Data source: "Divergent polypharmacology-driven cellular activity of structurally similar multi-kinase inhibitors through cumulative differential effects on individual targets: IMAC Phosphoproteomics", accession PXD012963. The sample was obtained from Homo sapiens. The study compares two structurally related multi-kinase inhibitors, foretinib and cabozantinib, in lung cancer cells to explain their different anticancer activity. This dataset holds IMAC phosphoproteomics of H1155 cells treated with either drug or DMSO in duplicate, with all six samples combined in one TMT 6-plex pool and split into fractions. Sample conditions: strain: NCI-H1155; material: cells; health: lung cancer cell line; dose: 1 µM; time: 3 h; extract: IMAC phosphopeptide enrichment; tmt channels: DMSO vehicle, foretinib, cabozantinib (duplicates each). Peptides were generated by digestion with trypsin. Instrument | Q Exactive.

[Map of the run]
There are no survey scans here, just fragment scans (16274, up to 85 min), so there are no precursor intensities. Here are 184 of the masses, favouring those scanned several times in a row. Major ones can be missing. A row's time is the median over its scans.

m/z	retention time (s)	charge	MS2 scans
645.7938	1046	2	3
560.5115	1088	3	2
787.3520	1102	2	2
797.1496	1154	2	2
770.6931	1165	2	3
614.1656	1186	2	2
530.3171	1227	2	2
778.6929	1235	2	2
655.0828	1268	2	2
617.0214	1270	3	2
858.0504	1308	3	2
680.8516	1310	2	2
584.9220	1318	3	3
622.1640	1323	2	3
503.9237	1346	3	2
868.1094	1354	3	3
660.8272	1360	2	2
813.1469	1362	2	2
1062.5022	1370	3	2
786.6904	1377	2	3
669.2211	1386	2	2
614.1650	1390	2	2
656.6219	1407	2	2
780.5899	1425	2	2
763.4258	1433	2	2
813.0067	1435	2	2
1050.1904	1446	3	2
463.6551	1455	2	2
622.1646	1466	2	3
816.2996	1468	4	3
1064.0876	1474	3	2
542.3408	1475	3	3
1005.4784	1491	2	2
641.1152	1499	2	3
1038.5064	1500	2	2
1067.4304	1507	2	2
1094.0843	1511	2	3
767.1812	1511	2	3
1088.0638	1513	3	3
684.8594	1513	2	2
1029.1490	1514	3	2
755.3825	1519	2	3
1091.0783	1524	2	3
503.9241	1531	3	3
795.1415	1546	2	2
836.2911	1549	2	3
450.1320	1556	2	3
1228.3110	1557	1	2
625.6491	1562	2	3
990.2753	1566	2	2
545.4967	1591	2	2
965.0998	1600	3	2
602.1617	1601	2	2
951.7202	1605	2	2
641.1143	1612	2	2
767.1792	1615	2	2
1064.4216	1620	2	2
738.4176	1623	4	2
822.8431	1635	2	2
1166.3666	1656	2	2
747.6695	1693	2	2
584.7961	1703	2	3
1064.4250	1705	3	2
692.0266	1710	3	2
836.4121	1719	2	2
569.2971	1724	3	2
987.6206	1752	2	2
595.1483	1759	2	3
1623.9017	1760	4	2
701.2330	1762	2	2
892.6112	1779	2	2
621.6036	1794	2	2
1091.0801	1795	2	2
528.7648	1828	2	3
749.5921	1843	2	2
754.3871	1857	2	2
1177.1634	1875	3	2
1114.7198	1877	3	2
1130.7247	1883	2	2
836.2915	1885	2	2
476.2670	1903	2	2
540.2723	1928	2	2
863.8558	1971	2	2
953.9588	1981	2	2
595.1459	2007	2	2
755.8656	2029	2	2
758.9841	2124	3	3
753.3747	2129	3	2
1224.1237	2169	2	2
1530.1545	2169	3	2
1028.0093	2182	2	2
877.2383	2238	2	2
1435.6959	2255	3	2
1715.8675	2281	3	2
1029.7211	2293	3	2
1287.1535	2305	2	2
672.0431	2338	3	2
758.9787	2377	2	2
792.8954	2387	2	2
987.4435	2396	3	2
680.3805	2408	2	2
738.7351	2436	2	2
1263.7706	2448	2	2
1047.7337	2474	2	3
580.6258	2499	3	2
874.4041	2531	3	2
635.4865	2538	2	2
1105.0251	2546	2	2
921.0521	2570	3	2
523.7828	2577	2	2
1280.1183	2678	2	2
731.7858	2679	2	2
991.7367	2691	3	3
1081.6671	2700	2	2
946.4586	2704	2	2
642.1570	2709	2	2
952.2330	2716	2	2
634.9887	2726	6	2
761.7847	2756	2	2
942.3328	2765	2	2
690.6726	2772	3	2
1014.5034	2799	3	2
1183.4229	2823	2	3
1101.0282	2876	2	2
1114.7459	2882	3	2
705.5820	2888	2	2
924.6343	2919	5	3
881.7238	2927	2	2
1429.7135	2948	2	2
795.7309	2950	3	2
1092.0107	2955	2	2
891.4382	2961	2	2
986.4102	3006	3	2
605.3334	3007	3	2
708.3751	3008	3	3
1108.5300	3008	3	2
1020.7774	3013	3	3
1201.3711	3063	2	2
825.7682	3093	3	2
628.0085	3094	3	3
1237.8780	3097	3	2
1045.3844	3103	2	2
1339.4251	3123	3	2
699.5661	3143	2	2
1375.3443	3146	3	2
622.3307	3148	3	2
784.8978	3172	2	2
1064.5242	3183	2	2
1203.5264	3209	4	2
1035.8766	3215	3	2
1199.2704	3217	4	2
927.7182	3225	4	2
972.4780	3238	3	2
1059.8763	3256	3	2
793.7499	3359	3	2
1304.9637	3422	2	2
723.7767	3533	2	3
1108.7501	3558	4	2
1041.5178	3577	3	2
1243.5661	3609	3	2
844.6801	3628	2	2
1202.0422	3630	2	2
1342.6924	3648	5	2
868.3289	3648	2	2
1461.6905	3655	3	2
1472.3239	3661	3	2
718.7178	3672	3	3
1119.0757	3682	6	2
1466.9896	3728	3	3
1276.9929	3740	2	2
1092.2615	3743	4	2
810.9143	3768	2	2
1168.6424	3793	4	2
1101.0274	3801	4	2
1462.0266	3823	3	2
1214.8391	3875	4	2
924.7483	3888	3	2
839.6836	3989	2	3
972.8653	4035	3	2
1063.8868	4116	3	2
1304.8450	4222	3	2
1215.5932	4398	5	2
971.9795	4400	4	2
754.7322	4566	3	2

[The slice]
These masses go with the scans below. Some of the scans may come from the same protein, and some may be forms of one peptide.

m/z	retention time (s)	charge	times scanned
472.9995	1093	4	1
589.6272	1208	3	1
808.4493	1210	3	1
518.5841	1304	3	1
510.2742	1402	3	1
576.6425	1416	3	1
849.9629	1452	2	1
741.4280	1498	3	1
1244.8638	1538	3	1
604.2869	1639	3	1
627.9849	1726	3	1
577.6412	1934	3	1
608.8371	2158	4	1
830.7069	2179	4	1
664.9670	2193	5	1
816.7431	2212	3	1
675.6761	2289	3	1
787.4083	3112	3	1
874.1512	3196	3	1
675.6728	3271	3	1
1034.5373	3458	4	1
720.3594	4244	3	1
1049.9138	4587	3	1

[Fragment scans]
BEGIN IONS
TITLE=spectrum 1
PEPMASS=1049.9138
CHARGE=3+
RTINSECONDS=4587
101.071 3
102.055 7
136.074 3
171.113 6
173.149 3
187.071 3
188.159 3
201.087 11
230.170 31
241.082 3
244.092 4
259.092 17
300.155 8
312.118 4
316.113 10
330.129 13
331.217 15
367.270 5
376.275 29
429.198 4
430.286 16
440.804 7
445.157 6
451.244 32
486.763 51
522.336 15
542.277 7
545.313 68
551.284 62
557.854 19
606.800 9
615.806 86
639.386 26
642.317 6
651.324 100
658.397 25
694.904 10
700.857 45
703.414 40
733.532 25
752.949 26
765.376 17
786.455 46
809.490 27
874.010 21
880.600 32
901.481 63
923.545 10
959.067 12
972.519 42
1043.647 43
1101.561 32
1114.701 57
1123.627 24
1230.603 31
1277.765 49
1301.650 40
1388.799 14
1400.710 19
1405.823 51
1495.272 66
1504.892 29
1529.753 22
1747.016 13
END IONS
Putative peptide: (tmt)-TVDLQDAEEAVELVQYAYFK(tmt)K(tmt) via the M+1 peak - firm, 99%
Assigned peaks: immonium Q 101.071, immonium E 102.055, immonium Y 136.074, AV internal 171.113, DA internal 187.071, AE internal 201.087, cleaved tag 230.170, EE-H2O internal 241.082, QD internal 244.092, EE internal 259.092, EAV internal 300.155, AEE-H2O internal 312.118, DAE internal 316.113, AEE internal 330.129, b1 331.217, y2++ 367.270, y1 376.275, EEAV internal 429.198, b2 430.286, y3++ 440.804, DAEE internal 445.157, y4++ 522.336, b3 545.313, y5++ 557.854, y6++ 639.386, b4 658.397, y7-NH3++ 694.904, y7++ 703.414, y2 733.532, y8++ 752.949, b5 786.455, y9++ 809.490, y10++ 874.010, y3 880.600, b6 901.481, y11++ 923.545, y12++ 959.067, b7 972.519, b8 1101.561, y5 1114.701, y15++ 1123.627, b9 1230.603, y6 1277.765, b10 1301.650, y7-NH3 1388.799, b11 1400.710, y7 1405.823, y8 1504.892, b12 1529.753, y10 1747.016

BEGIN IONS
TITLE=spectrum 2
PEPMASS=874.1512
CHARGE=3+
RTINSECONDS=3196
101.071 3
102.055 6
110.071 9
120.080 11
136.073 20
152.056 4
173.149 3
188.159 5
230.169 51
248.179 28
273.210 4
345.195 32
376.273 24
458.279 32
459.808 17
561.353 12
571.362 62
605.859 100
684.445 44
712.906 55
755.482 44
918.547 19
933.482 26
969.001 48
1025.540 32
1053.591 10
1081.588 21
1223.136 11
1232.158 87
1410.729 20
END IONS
Putative peptide: (tmt)-DLLIAYYDVDYEK(tmt)NAK(tmt) - firm, 99%
Assigned peaks: immonium E 102.055, immonium Y 136.073, cleaved tag 230.169, b1 345.195, y1 376.273, b2 458.279, y4++ 459.808, y3 561.353, b3 571.362, y6++ 605.859, b4 684.445, y8++ 712.906, b5 755.482, b6 918.547, y11++ 933.482, y12++ 969.001, y13++ 1025.540, b10 1410.729

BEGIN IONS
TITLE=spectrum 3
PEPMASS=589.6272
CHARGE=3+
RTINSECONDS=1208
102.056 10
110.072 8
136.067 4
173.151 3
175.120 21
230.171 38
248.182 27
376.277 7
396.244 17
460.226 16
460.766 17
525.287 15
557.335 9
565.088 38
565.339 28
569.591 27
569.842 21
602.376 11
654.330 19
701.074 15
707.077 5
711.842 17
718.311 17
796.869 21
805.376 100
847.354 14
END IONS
Putative peptide: (tmt)-DDEEEEQK(tmt)MR - firm, 99%
Assigned peaks: immonium E 102.056, y1 175.120, cleaved tag 230.171, y4++ 396.244, b2 460.226, y5++ 460.766, y6++ 525.287, y8++ 654.330, y9++ 711.842, b4 718.311, b5 847.354

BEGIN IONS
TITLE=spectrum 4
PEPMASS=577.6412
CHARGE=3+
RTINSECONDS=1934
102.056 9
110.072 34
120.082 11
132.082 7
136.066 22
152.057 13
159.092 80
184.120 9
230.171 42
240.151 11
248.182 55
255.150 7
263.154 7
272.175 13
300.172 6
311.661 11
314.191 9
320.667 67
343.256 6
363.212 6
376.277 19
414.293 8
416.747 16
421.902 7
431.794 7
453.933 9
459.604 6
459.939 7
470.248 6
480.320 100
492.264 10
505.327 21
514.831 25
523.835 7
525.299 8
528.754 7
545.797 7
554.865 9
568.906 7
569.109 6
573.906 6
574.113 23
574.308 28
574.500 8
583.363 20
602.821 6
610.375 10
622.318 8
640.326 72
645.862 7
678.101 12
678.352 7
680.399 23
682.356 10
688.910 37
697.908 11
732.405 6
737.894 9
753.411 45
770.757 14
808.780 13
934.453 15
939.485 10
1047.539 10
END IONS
Putative peptide: not identified

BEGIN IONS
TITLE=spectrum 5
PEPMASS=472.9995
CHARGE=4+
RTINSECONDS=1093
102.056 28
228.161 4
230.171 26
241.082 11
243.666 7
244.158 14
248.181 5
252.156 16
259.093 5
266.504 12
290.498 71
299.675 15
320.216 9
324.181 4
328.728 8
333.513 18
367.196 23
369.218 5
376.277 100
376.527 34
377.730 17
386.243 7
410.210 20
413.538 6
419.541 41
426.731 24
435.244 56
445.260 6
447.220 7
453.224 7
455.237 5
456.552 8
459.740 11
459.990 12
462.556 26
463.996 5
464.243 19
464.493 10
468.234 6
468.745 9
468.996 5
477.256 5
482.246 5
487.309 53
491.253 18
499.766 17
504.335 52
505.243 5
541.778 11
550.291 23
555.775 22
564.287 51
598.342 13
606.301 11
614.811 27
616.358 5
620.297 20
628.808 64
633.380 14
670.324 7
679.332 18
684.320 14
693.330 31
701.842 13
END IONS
Putative peptide: (tmt)-RPRDDEEEEQK(tmt) - firm, 99%
Assigned peaks: immonium E 102.056, cleaved tag 230.171, EE-H2O internal 241.082, y2-NH3++ 244.158, b4+++ 252.156, EE internal 259.093, b5+++ 290.498, b3++ 320.216, b6+++ 333.513, b4-NH3++ 369.218, y1 376.277, b7+++ 376.527, b4++ 377.730, b8+++ 419.541, b5-NH3++ 426.731, b5++ 435.244, b9+++ 462.556, precursor-NH3++++ 468.745, precursor-NH3++++ isotope 468.996, y2-NH3 487.309, b6-NH3++ 491.253, b6++ 499.766, y2 504.335, b10+++ 505.243, b7-NH3++ 555.775, b7++ 564.287, y3-NH3 616.358, b8-NH3++ 620.297, b8++ 628.808, y3 633.380, b9-H2O++ 684.320, b9++ 693.330

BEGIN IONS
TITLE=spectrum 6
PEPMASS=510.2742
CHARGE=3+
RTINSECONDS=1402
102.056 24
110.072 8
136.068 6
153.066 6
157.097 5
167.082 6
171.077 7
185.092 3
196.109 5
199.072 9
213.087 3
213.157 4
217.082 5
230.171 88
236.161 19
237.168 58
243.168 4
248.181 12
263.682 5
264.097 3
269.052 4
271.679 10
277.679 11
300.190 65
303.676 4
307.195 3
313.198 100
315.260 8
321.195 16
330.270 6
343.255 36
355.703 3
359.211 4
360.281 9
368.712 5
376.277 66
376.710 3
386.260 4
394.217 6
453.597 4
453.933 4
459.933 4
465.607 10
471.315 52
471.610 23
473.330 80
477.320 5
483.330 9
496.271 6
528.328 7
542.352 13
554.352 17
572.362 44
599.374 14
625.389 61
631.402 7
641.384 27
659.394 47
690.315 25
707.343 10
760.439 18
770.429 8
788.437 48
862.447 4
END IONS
Putative peptide: (tmt)-IQTSETS(ph)PK(tmt) - firm, 99%
Assigned peaks: immonium E 102.056, SE-H2O internal 199.072, SE internal 217.082, cleaved tag 230.171, y2++ 237.168, TS(ph) internal 269.052, y3-H3PO4++ 271.679, a1 315.260, b1 343.255, y1 376.277, b2 471.315, y2 473.330, y3-H3PO4 542.352, b3-H2O 554.352, b3 572.362, a4 631.402, b4-H2O 641.384, b4 659.394, a5 760.439, b5-H2O 770.429, b5 788.437

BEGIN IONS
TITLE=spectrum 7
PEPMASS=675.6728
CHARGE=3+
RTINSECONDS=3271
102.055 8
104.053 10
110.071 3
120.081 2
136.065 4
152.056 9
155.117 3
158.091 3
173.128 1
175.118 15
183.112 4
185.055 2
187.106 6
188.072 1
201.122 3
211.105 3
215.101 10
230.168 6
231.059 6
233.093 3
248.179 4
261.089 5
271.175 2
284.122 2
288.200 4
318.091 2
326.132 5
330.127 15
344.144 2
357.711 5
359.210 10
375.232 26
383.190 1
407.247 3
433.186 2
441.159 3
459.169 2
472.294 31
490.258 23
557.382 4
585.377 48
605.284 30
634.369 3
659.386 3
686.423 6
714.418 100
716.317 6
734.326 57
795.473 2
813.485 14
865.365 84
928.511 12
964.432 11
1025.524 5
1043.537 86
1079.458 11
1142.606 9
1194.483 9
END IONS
Putative peptide: (tmt)-ELIEVDDVM(ox)EDDSLR via the M+2 peak - firm, 99%
Assigned peaks: immonium E 102.055, immonium M 104.053, y1-NH3 158.091, SL-CO internal 173.128, y1 175.118, SL-H2O internal 183.112, VD-CO internal 187.106, SL internal 201.122, VD internal 215.101, cleaved tag 230.168, DD internal 231.059, y2-NH3 271.175, y2 288.200, DDS internal 318.091, EVD-H2O internal 326.132, VDD internal 330.127, EVD internal 344.144, b1 359.210, y3 375.232, EVDD internal 459.169, b2 472.294, y4 490.258, a3 557.382, b3 585.377, y5 605.284, a4 686.423, b4 714.418, y6-H2O 716.317, y6 734.326, b5-H2O 795.473, b5 813.485, b6 928.511, b7-H2O 1025.524, b7 1043.537, b8 1142.606

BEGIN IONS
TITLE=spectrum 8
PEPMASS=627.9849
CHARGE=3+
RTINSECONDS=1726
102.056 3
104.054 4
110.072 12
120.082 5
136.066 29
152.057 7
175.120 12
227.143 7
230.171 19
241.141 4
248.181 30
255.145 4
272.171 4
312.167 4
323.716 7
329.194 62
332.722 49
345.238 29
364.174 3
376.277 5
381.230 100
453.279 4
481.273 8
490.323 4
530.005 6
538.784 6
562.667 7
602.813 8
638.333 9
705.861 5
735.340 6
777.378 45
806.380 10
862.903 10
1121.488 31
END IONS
Putative peptide: (tmt)-IFRDGEEAGAYDGPR - firm, 99%
Assigned peaks: immonium E 102.056, immonium F 120.082, y1 175.120, cleaved tag 230.171, y2-NH3 255.145, y2 272.171, y3-NH3 312.167, b3++ 323.716, y3 329.194, b4++ 381.230, b2 490.323, b7++ 538.784, b9++ 602.813, b10++ 638.333, y7 735.340, b12++ 777.378, y8 806.380, y11 1121.488

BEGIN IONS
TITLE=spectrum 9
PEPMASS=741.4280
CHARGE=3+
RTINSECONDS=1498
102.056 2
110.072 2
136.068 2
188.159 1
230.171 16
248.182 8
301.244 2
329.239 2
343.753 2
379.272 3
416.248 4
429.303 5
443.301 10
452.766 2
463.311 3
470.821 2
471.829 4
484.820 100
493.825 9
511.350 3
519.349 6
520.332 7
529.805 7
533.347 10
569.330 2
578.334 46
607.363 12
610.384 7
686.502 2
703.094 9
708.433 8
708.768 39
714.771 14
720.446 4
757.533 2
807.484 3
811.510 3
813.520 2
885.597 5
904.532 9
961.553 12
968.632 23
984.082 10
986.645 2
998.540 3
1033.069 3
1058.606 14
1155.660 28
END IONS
Putative peptide: (tmt)-VK(tmt)AQT(ph)PPGPSLSGSK(tmt) via the M+1 peak - good, 90%
Assigned peaks: cleaved tag 230.171, a1 301.244, b1 329.239, b2++ 343.753, b3++ 379.272, K(tmt)A internal 429.303, b4++ 443.301, y7++ 452.766, y2 463.311, b5-H3PO4++ 484.820, y3 520.332, y9++ 529.805, b6-H3PO4++ 533.347, y10-H2O++ 569.330, y10++ 578.334, y4 607.363, b8-H3PO4++ 610.384, b2 686.502, precursor-H3PO4+++ 708.433, precursor-H3PO4+++ isotope 708.768, y5 720.446, b3 757.533, y6 807.484, b4 885.597, y7 904.532, y8 961.553, b5-H3PO4 968.632, y9 1058.606, y10 1155.660

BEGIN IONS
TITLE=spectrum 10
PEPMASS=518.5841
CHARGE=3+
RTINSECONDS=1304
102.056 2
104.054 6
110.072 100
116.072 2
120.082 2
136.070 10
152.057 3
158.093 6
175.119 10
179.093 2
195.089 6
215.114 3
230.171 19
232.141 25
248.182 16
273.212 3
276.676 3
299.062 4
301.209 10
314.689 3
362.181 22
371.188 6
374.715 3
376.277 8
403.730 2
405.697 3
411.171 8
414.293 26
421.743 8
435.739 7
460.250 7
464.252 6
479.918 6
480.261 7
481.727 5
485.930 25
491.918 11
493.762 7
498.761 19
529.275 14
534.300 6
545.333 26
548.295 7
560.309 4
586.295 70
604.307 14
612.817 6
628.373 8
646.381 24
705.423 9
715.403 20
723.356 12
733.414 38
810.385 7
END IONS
Putative peptide: (tmt)-ALMTSHGS(ph)VEGR - firm, 99%
Assigned peaks: immonium E 102.056, immonium M 104.054, immonium H 110.072, y1-NH3 158.093, y1 175.119, HG internal 195.089, y2-NH3 215.114, cleaved tag 230.171, y2 232.141, a1 273.212, b1 301.209, y7-H3PO4++ 362.181, y8-H3PO4++ 405.697, y7++ 411.171, b2 414.293, b6++ 435.739, y4 460.250, b7++ 464.252, precursor-H3PO4+++ 485.930, b8-H3PO4++ 498.761, y5-H3PO4 529.275, b3 545.333, b9-H3PO4++ 548.295, y6-H3PO4 586.295, b10-H3PO4++ 612.817, b4-H2O 628.373, b4 646.381, a5 705.423, b5-H2O 715.403, y7-H3PO4 723.356, b5 733.414, y8-H3PO4 810.385

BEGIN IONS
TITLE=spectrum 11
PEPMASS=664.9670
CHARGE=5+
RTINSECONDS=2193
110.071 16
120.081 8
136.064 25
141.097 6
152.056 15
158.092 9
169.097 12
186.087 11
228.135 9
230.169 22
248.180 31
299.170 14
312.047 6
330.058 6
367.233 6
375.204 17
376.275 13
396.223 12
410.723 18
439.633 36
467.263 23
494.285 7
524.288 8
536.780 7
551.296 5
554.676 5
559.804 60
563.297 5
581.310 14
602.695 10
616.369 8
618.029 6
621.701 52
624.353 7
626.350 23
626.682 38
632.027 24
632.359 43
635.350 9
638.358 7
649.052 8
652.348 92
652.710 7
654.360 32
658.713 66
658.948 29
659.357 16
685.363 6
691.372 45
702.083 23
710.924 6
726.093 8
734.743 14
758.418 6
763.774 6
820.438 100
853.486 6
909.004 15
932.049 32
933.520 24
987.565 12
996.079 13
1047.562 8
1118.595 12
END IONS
Putative peptide: (tmt)-TYSAPAINAIQGGSFES(ph)PK(tmt)K(tmt)EK(tmt) via the M+1 peak - fair, 80% or (tmt)-TYSAPAINAIQGGS(ph)FESPK(tmt)K(tmt)EK(tmt) via the M+1 peak - speculative, 20%
These differ only in where the modification sits.
Assigned peaks under the best match: immonium F 120.081, cleaved tag 230.169, AIN internal 299.170, y1 376.275, PAIN internal 396.223, y5+++ 439.633, PAINA internal 467.263, b2 494.285, b3-H2O 563.297, b3 581.310, a4 624.353, y10+++ 635.350, b4 652.348, y11+++ 654.360, y5++ 658.948, y13+++ 734.743, y14+++ 758.418, b6 820.438, y11-H3PO4++ 932.049, b7 933.520, y12-H3PO4++ 996.079, b8 1047.562, b9 1118.595

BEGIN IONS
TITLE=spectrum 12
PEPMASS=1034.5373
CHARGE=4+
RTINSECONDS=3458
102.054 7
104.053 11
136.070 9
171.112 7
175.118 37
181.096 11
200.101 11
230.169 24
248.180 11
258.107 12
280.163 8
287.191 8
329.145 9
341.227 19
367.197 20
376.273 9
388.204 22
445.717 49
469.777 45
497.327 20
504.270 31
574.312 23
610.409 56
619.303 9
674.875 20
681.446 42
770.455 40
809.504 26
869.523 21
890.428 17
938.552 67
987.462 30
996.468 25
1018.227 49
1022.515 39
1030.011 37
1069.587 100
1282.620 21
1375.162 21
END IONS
Putative peptide: (tmt)-GPLLAQEMPTVSVLEYALPQRPPQGPEDDRDLSER via the M+2 peak - good, 90%
Assigned peaks: immonium E 102.054, immonium M 104.053, y1 175.118, AQ internal 200.101, cleaved tag 230.169, QE internal 258.107, b1 287.191, AQE internal 329.145, y6++ 388.204, y7++ 445.717, b3 497.327, y4 504.270, b4 610.409, y5 619.303, b5 681.446, b6 809.504, y7 890.428, b7 938.552, y17++ 996.468, b8 1069.587, y22-NH3++ 1282.620, y24-H2O++ 1375.162

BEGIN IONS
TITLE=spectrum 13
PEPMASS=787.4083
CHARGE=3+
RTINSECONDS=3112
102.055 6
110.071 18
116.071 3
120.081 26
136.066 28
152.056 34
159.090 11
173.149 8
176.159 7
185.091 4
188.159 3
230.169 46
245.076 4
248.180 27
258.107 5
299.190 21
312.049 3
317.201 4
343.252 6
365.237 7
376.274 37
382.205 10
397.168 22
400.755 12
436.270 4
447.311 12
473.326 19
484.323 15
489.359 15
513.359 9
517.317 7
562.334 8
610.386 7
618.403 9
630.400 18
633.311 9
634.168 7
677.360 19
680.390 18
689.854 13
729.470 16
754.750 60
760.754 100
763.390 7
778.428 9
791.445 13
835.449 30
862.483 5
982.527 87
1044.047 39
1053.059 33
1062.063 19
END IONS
Putative peptide: (tmt)-S(ph)PLRPQNYLFGC(cam)ELK(tmt) - firm, 98%
Assigned peaks: immonium E 102.055, immonium F 120.081, cleaved tag 230.169, y1 376.274, b4++ 382.205, b1 397.168, y2 489.359, y3 618.403, b8++ 633.311, b9++ 689.854, precursor-H3PO4+++ 754.750, b10++ 763.390, y4 778.428, y5 835.449, y6 982.527

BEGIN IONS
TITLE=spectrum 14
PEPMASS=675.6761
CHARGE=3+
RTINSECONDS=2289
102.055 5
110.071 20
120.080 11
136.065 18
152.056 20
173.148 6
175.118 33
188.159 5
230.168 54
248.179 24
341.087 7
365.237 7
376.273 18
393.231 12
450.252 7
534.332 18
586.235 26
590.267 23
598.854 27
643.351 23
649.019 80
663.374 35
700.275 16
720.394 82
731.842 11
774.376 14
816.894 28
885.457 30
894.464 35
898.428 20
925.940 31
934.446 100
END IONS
Putative peptide: (tmt)-YGLFK(tmt)EENPY(ph)AR - firm, 99%
Assigned peaks: immonium E 102.055, immonium F 120.080, y1 175.118, cleaved tag 230.168, a1 365.237, b1 393.231, b2 450.252, b5++ 534.332, y4 586.235, b6++ 598.854, b7++ 663.374, y5 700.275, b8++ 720.394, y9++ 731.842, y11++ 816.894

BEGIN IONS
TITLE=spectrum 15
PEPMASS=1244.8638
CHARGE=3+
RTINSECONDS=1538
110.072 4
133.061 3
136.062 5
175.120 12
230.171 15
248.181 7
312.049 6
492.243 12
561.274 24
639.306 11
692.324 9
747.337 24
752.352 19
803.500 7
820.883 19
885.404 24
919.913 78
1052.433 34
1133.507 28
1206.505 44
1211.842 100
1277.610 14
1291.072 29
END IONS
Putative peptide: (tmt)-SEDADRC(cam)TLPEHES(ph)PSQDISDAC(cam)EAESTER via the M+2 peak - good, 85%
Assigned peaks: immonium H 110.072, y1 175.120, cleaved tag 230.171, y4 492.243, b3 561.274, b9++ 639.306, y6 692.324, b5 747.337, b11++ 752.352, b12++ 820.883, b13++ 885.404, b14-H3PO4++ 919.913, y9 1052.433, b18-H3PO4++ 1133.507, b9 1277.610, b21-H3PO4++ 1291.072

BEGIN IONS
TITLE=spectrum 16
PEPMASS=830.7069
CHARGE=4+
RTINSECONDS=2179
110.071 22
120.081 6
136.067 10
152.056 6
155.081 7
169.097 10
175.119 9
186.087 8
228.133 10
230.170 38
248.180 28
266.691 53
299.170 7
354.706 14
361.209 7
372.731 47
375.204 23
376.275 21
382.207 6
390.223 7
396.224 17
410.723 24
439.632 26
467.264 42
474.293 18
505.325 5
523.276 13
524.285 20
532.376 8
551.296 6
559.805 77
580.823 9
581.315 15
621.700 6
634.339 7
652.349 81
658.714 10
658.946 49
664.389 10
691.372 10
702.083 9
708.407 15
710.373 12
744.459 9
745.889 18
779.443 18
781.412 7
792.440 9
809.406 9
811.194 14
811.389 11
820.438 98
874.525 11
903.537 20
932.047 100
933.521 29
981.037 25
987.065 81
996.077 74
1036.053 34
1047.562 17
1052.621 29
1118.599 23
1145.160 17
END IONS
Putative peptide: (tmt)-TYSAPAINAIQGGSFES(ph)PK(tmt)K(tmt)EK(tmt) - fair, 75% or (tmt)-TYSAPAINAIQGGS(ph)FESPK(tmt)K(tmt)EK(tmt) - speculative, 20%
These differ only in where the modification sits.
Assigned peaks under the best match: immonium F 120.081, AP internal 169.097, NA internal 186.087, IN internal 228.133, cleaved tag 230.170, AIN internal 299.170, y1 376.275, PAIN internal 396.224, y5+++ 439.632, b3 581.315, b4-H2O 634.339, b4 652.349, y5++ 658.946, a6 792.440, b6 820.438, y10-H3PO4++ 903.537, y11-H3PO4++ 932.047, b7 933.521, y11++ 981.037, y12-H3PO4++ 996.077, y12-H2O++ 1036.053, b8 1047.562, y13-H3PO4++ 1052.621, b9 1118.599, y15-H3PO4++ 1145.160

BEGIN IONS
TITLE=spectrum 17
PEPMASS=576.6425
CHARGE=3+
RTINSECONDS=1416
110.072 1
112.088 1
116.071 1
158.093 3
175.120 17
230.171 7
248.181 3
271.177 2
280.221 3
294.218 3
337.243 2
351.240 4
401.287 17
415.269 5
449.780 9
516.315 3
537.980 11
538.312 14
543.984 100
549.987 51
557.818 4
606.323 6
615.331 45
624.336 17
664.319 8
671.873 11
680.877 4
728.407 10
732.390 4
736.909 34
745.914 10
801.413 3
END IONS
Putative peptide: (tmt)-K(tmt)NQS(ph)SEDILR - firm, 99%
Assigned peaks: immonium R-NH3 112.088, y1-NH3 158.093, y1 175.120, cleaved tag 230.171, y2-NH3 271.177, b1++ 294.218, b2++ 351.240, y3 401.287, b3++ 415.269, b4-H3PO4++ 449.780, y4 516.315, precursor-H3PO4+++ 543.984, b6-H3PO4++ 557.818, b7-H3PO4++ 615.331, b7++ 664.319, b8-H3PO4++ 671.873, y6 732.390, y7-H3PO4 801.413

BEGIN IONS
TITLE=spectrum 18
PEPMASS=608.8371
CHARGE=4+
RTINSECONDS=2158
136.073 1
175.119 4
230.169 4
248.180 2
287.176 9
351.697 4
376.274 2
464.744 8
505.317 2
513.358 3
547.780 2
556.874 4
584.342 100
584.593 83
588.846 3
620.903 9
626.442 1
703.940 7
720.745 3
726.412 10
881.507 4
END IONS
Putative peptide: (tmt)-LGILEK(tmt)QPS(ph)PEEIRER - firm, 99%
Assigned peaks: y1 175.119, cleaved tag 230.169, y4++ 287.176, y5++ 351.697, y7++ 464.744, b3 513.358, y9-H3PO4++ 547.780, b6++ 556.874, precursor-H3PO4++++ 584.342, precursor-H3PO4++++ isotope 584.593, b7++ 620.903, b4 626.442, b9-H3PO4++ 703.940, b12-H3PO4++ 881.507

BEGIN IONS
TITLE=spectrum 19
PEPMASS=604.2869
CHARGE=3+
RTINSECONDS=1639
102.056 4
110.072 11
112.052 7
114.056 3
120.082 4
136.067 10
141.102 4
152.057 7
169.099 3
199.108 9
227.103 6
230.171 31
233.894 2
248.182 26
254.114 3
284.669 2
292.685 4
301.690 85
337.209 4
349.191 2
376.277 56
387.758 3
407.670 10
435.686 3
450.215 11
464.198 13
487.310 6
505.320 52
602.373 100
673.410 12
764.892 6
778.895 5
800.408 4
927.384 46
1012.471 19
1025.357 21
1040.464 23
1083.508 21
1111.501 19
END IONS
Putative peptide: (ac)-AAS(ph)DTERDGLAPEK(tmt) - good, 85% or (ac)-AASDT(ph)ERDGLAPEK(tmt) - speculative, 15%
These differ only in where the modification sits.
Assigned peaks under the best match: immonium E 102.056, b1 114.056, AP-CO internal 141.102, AP internal 169.099, PE-CO internal 199.108, PE internal 227.103, cleaved tag 230.171, b3-H3PO4 254.114, y3-H2O++ 292.685, y3++ 301.690, y4++ 337.209, y1 376.277, b8-H3PO4++ 435.686, b9-H3PO4++ 464.198, y2-H2O 487.310, y2 505.320, y3 602.373, y4 673.410, y12-H3PO4++ 764.892, y13-H3PO4++ 800.408, b9-H3PO4 927.384, b9 1025.357, b10-H3PO4 1040.464, b11-H3PO4 1111.501

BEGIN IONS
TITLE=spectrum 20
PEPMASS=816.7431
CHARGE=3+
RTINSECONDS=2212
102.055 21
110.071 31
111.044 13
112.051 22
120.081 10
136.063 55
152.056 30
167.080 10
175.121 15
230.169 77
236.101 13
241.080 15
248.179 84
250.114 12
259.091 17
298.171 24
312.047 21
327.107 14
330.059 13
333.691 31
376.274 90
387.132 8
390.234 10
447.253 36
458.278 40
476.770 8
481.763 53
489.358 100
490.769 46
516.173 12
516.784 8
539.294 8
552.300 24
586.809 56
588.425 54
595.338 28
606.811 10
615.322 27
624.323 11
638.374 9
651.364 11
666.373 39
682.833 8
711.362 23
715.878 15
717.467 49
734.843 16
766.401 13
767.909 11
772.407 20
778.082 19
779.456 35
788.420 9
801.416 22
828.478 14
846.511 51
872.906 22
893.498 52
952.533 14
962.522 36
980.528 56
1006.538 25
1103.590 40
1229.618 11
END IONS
Putative peptide: (tmt)-LDHALNSPTS(ph)PC(cam)EEVIK(tmt) - good, 95%
Assigned peaks: immonium E 102.055, immonium H 110.071, cleaved tag 230.169, EE-H2O internal 241.080, EE internal 259.091, b3++ 298.171, b4++ 333.691, y1 376.274, PC(cam)E internal 387.132, b5++ 390.234, b6++ 447.253, b2 458.278, b7-H2O++ 481.763, y2 489.358, b7++ 490.769, PC(cam)EE internal 516.173, b8++ 539.294, y7++ 552.300, y8-H3PO4++ 586.809, y3 588.425, b3 595.338, b10-H3PO4++ 624.323, a4 638.374, b4 666.373, y4 717.467, y10++ 734.843, b5 779.456, y5 846.511, b6 893.498, a7 952.533, b7-H2O 962.522, b7 980.528, y6 1006.538, y7 1103.590

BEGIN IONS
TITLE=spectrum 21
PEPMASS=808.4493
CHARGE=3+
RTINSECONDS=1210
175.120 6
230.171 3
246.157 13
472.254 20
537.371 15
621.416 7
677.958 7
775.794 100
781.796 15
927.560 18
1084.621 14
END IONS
Putative peptide: (tmt)-K(tmt)K(tmt)EPAITSQNS(ph)PEAR - fair, 75% or (tmt)-K(tmt)K(tmt)EPAITS(ph)QNSPEAR - speculative, 10%
These differ only in where the modification sits.
Assigned peaks under the best match: y1 175.120, cleaved tag 230.171, y2 246.157, y4 472.254, b3++ 537.371, b5++ 621.416, b6++ 677.958, precursor-H3PO4+++ 775.794, b11-H3PO4++ 927.560

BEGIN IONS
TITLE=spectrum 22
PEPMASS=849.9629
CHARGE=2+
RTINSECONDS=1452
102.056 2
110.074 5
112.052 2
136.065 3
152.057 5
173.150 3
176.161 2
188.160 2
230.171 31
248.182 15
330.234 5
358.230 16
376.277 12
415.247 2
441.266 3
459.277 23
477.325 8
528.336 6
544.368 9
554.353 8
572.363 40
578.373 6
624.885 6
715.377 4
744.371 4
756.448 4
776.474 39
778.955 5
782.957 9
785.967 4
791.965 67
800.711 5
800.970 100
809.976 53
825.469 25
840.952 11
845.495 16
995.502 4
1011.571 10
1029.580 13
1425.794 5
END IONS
Putative peptide: (tmt)-QTLPSS(ph)PTTTK(tmt) - firm, 99%
Assigned peaks: cleaved tag 230.171, a1 330.234, b1 358.230, y1 376.277, b2-H2O 441.266, b2 459.277, y2 477.325, a3 544.368, b3-H2O 554.353, b3 572.363, y3 578.373, b5 756.448, y5 776.474, precursor-H3PO4++ 800.970, b6-H3PO4 825.469, precursor-H2O++ 840.952, y6-H3PO4 845.495, y8-H3PO4 1029.580

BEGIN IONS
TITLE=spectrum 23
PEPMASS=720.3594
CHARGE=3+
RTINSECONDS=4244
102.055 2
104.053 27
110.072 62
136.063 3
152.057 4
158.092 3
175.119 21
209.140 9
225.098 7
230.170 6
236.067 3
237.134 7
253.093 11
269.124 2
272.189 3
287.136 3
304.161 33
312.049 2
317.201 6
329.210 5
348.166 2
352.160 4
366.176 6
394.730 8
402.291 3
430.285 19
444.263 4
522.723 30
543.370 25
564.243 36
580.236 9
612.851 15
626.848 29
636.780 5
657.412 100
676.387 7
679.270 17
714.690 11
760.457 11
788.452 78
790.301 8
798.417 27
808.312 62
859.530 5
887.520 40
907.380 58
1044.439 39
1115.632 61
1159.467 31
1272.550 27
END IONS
Putative peptide: (tmt)-SLINMVLDHVEDMEER - firm, 99%
Assigned peaks: immonium E 102.055, immonium M 104.053, immonium H 110.072, y1-NH3 158.092, y1 175.119, HV-CO internal 209.140, DH-CO internal 225.098, cleaved tag 230.170, HV internal 237.134, DH internal 253.093, y2-NH3 287.136, y2 304.161, b1 317.201, DHV internal 352.160, LDH internal 366.176, a2 402.291, b2 430.285, y8++ 522.723, b3 543.370, y4 564.243, y9++ 580.236, b9++ 626.848, y10++ 636.780, b4 657.412, b10++ 676.387, y5 679.270, precursor-NH3+++ 714.690, a5 760.457, b5 788.452, y6-H2O 790.301, b12++ 798.417, y6 808.312, a6 859.530, b6 887.520, y7 907.380, y8 1044.439, b8 1115.632, y9 1159.467, y10 1272.550

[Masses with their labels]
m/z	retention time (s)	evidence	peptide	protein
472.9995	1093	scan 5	(tmt)-RPRDDEEEEQK(tmt)	CTNNBL1
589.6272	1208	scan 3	(tmt)-DDEEEEQK(tmt)MR	CTNNBL1
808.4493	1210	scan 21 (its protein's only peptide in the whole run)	(tmt)-K(tmt)K(tmt)EPAITSQNS(ph)PEAR (site uncertain)	TCEA1 (rests on one peptide)
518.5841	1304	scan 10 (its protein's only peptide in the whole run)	(tmt)-ALMTSHGS(ph)VEGR	ECT2 (rests on one peptide)
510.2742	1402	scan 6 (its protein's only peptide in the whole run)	(tmt)-IQTSETS(ph)PK(tmt)	MYT1 (rests on one peptide)
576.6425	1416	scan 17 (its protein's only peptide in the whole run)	(tmt)-K(tmt)NQS(ph)SEDILR	TP53BP2 (rests on one peptide)
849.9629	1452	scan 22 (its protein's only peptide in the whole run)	(tmt)-QTLPSS(ph)PTTTK(tmt)	NOVA1 (rests on one peptide)
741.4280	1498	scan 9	(tmt)-VK(tmt)AQT(ph)PPGPSLSGSK(tmt) via the M+1 peak	SRRM2
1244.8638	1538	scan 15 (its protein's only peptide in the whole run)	(tmt)-SEDADRC(cam)TLPEHES(ph)PSQDISDAC(cam)EAESTER via the M+2 peak	LRRFIP1 (rests on one peptide)
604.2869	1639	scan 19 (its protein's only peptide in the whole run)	(ac)-AAS(ph)DTERDGLAPEK(tmt) (site uncertain)	RSRC2 (rests on one peptide)
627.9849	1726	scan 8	(tmt)-IFRDGEEAGAYDGPR	PDIA3
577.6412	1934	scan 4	unknown	-
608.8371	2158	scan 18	(tmt)-LGILEK(tmt)QPS(ph)PEEIRER	PRRC2C
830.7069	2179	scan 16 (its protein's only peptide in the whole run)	(tmt)-TYSAPAINAIQGGSFES(ph)PK(tmt)K(tmt)EK(tmt) (site uncertain)	OSBPL3 (rests on one peptide)
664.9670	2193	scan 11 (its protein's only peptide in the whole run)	(tmt)-TYSAPAINAIQGGSFES(ph)PK(tmt)K(tmt)EK(tmt) via the M+1 peak (site uncertain)	OSBPL3 (rests on one peptide)
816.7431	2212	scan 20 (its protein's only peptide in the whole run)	(tmt)-LDHALNSPTS(ph)PC(cam)EEVIK(tmt)	PHYHIPL (rests on one peptide)
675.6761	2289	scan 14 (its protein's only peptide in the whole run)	(tmt)-YGLFK(tmt)EENPY(ph)AR	PTTG1IP (rests on one peptide)
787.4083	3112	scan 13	(tmt)-S(ph)PLRPQNYLFGC(cam)ELK(tmt)	NPM1
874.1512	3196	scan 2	(tmt)-DLLIAYYDVDYEK(tmt)NAK(tmt)	PDIA3
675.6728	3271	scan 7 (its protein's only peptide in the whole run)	(tmt)-ELIEVDDVM(ox)EDDSLR via the M+2 peak	GPN3 (rests on one peptide)
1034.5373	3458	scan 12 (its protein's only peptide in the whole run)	(tmt)-GPLLAQEMPTVSVLEYALPQRPPQGPEDDRDLSER via the M+2 peak	PATL1 (rests on one peptide)
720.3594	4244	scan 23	(tmt)-SLINMVLDHVEDMEER	ERCC6L
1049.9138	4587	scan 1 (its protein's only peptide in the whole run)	(tmt)-TVDLQDAEEAVELVQYAYFK(tmt)K(tmt) via the M+1 peak	MCM3 (rests on one peptide)

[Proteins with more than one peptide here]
- Scans 2 and 8: 2 peptides of Protein disulfide-isomerase A3 (PDIA3, P30101). These scans cover residues 105-119 and 259-274 of its 505 residues.
- Scans 3 and 5: 2 peptides of Beta-catenin-like protein 1 (CTNNBL1, Q8WYA6). These scans cover residues 17-29 of its 563 residues.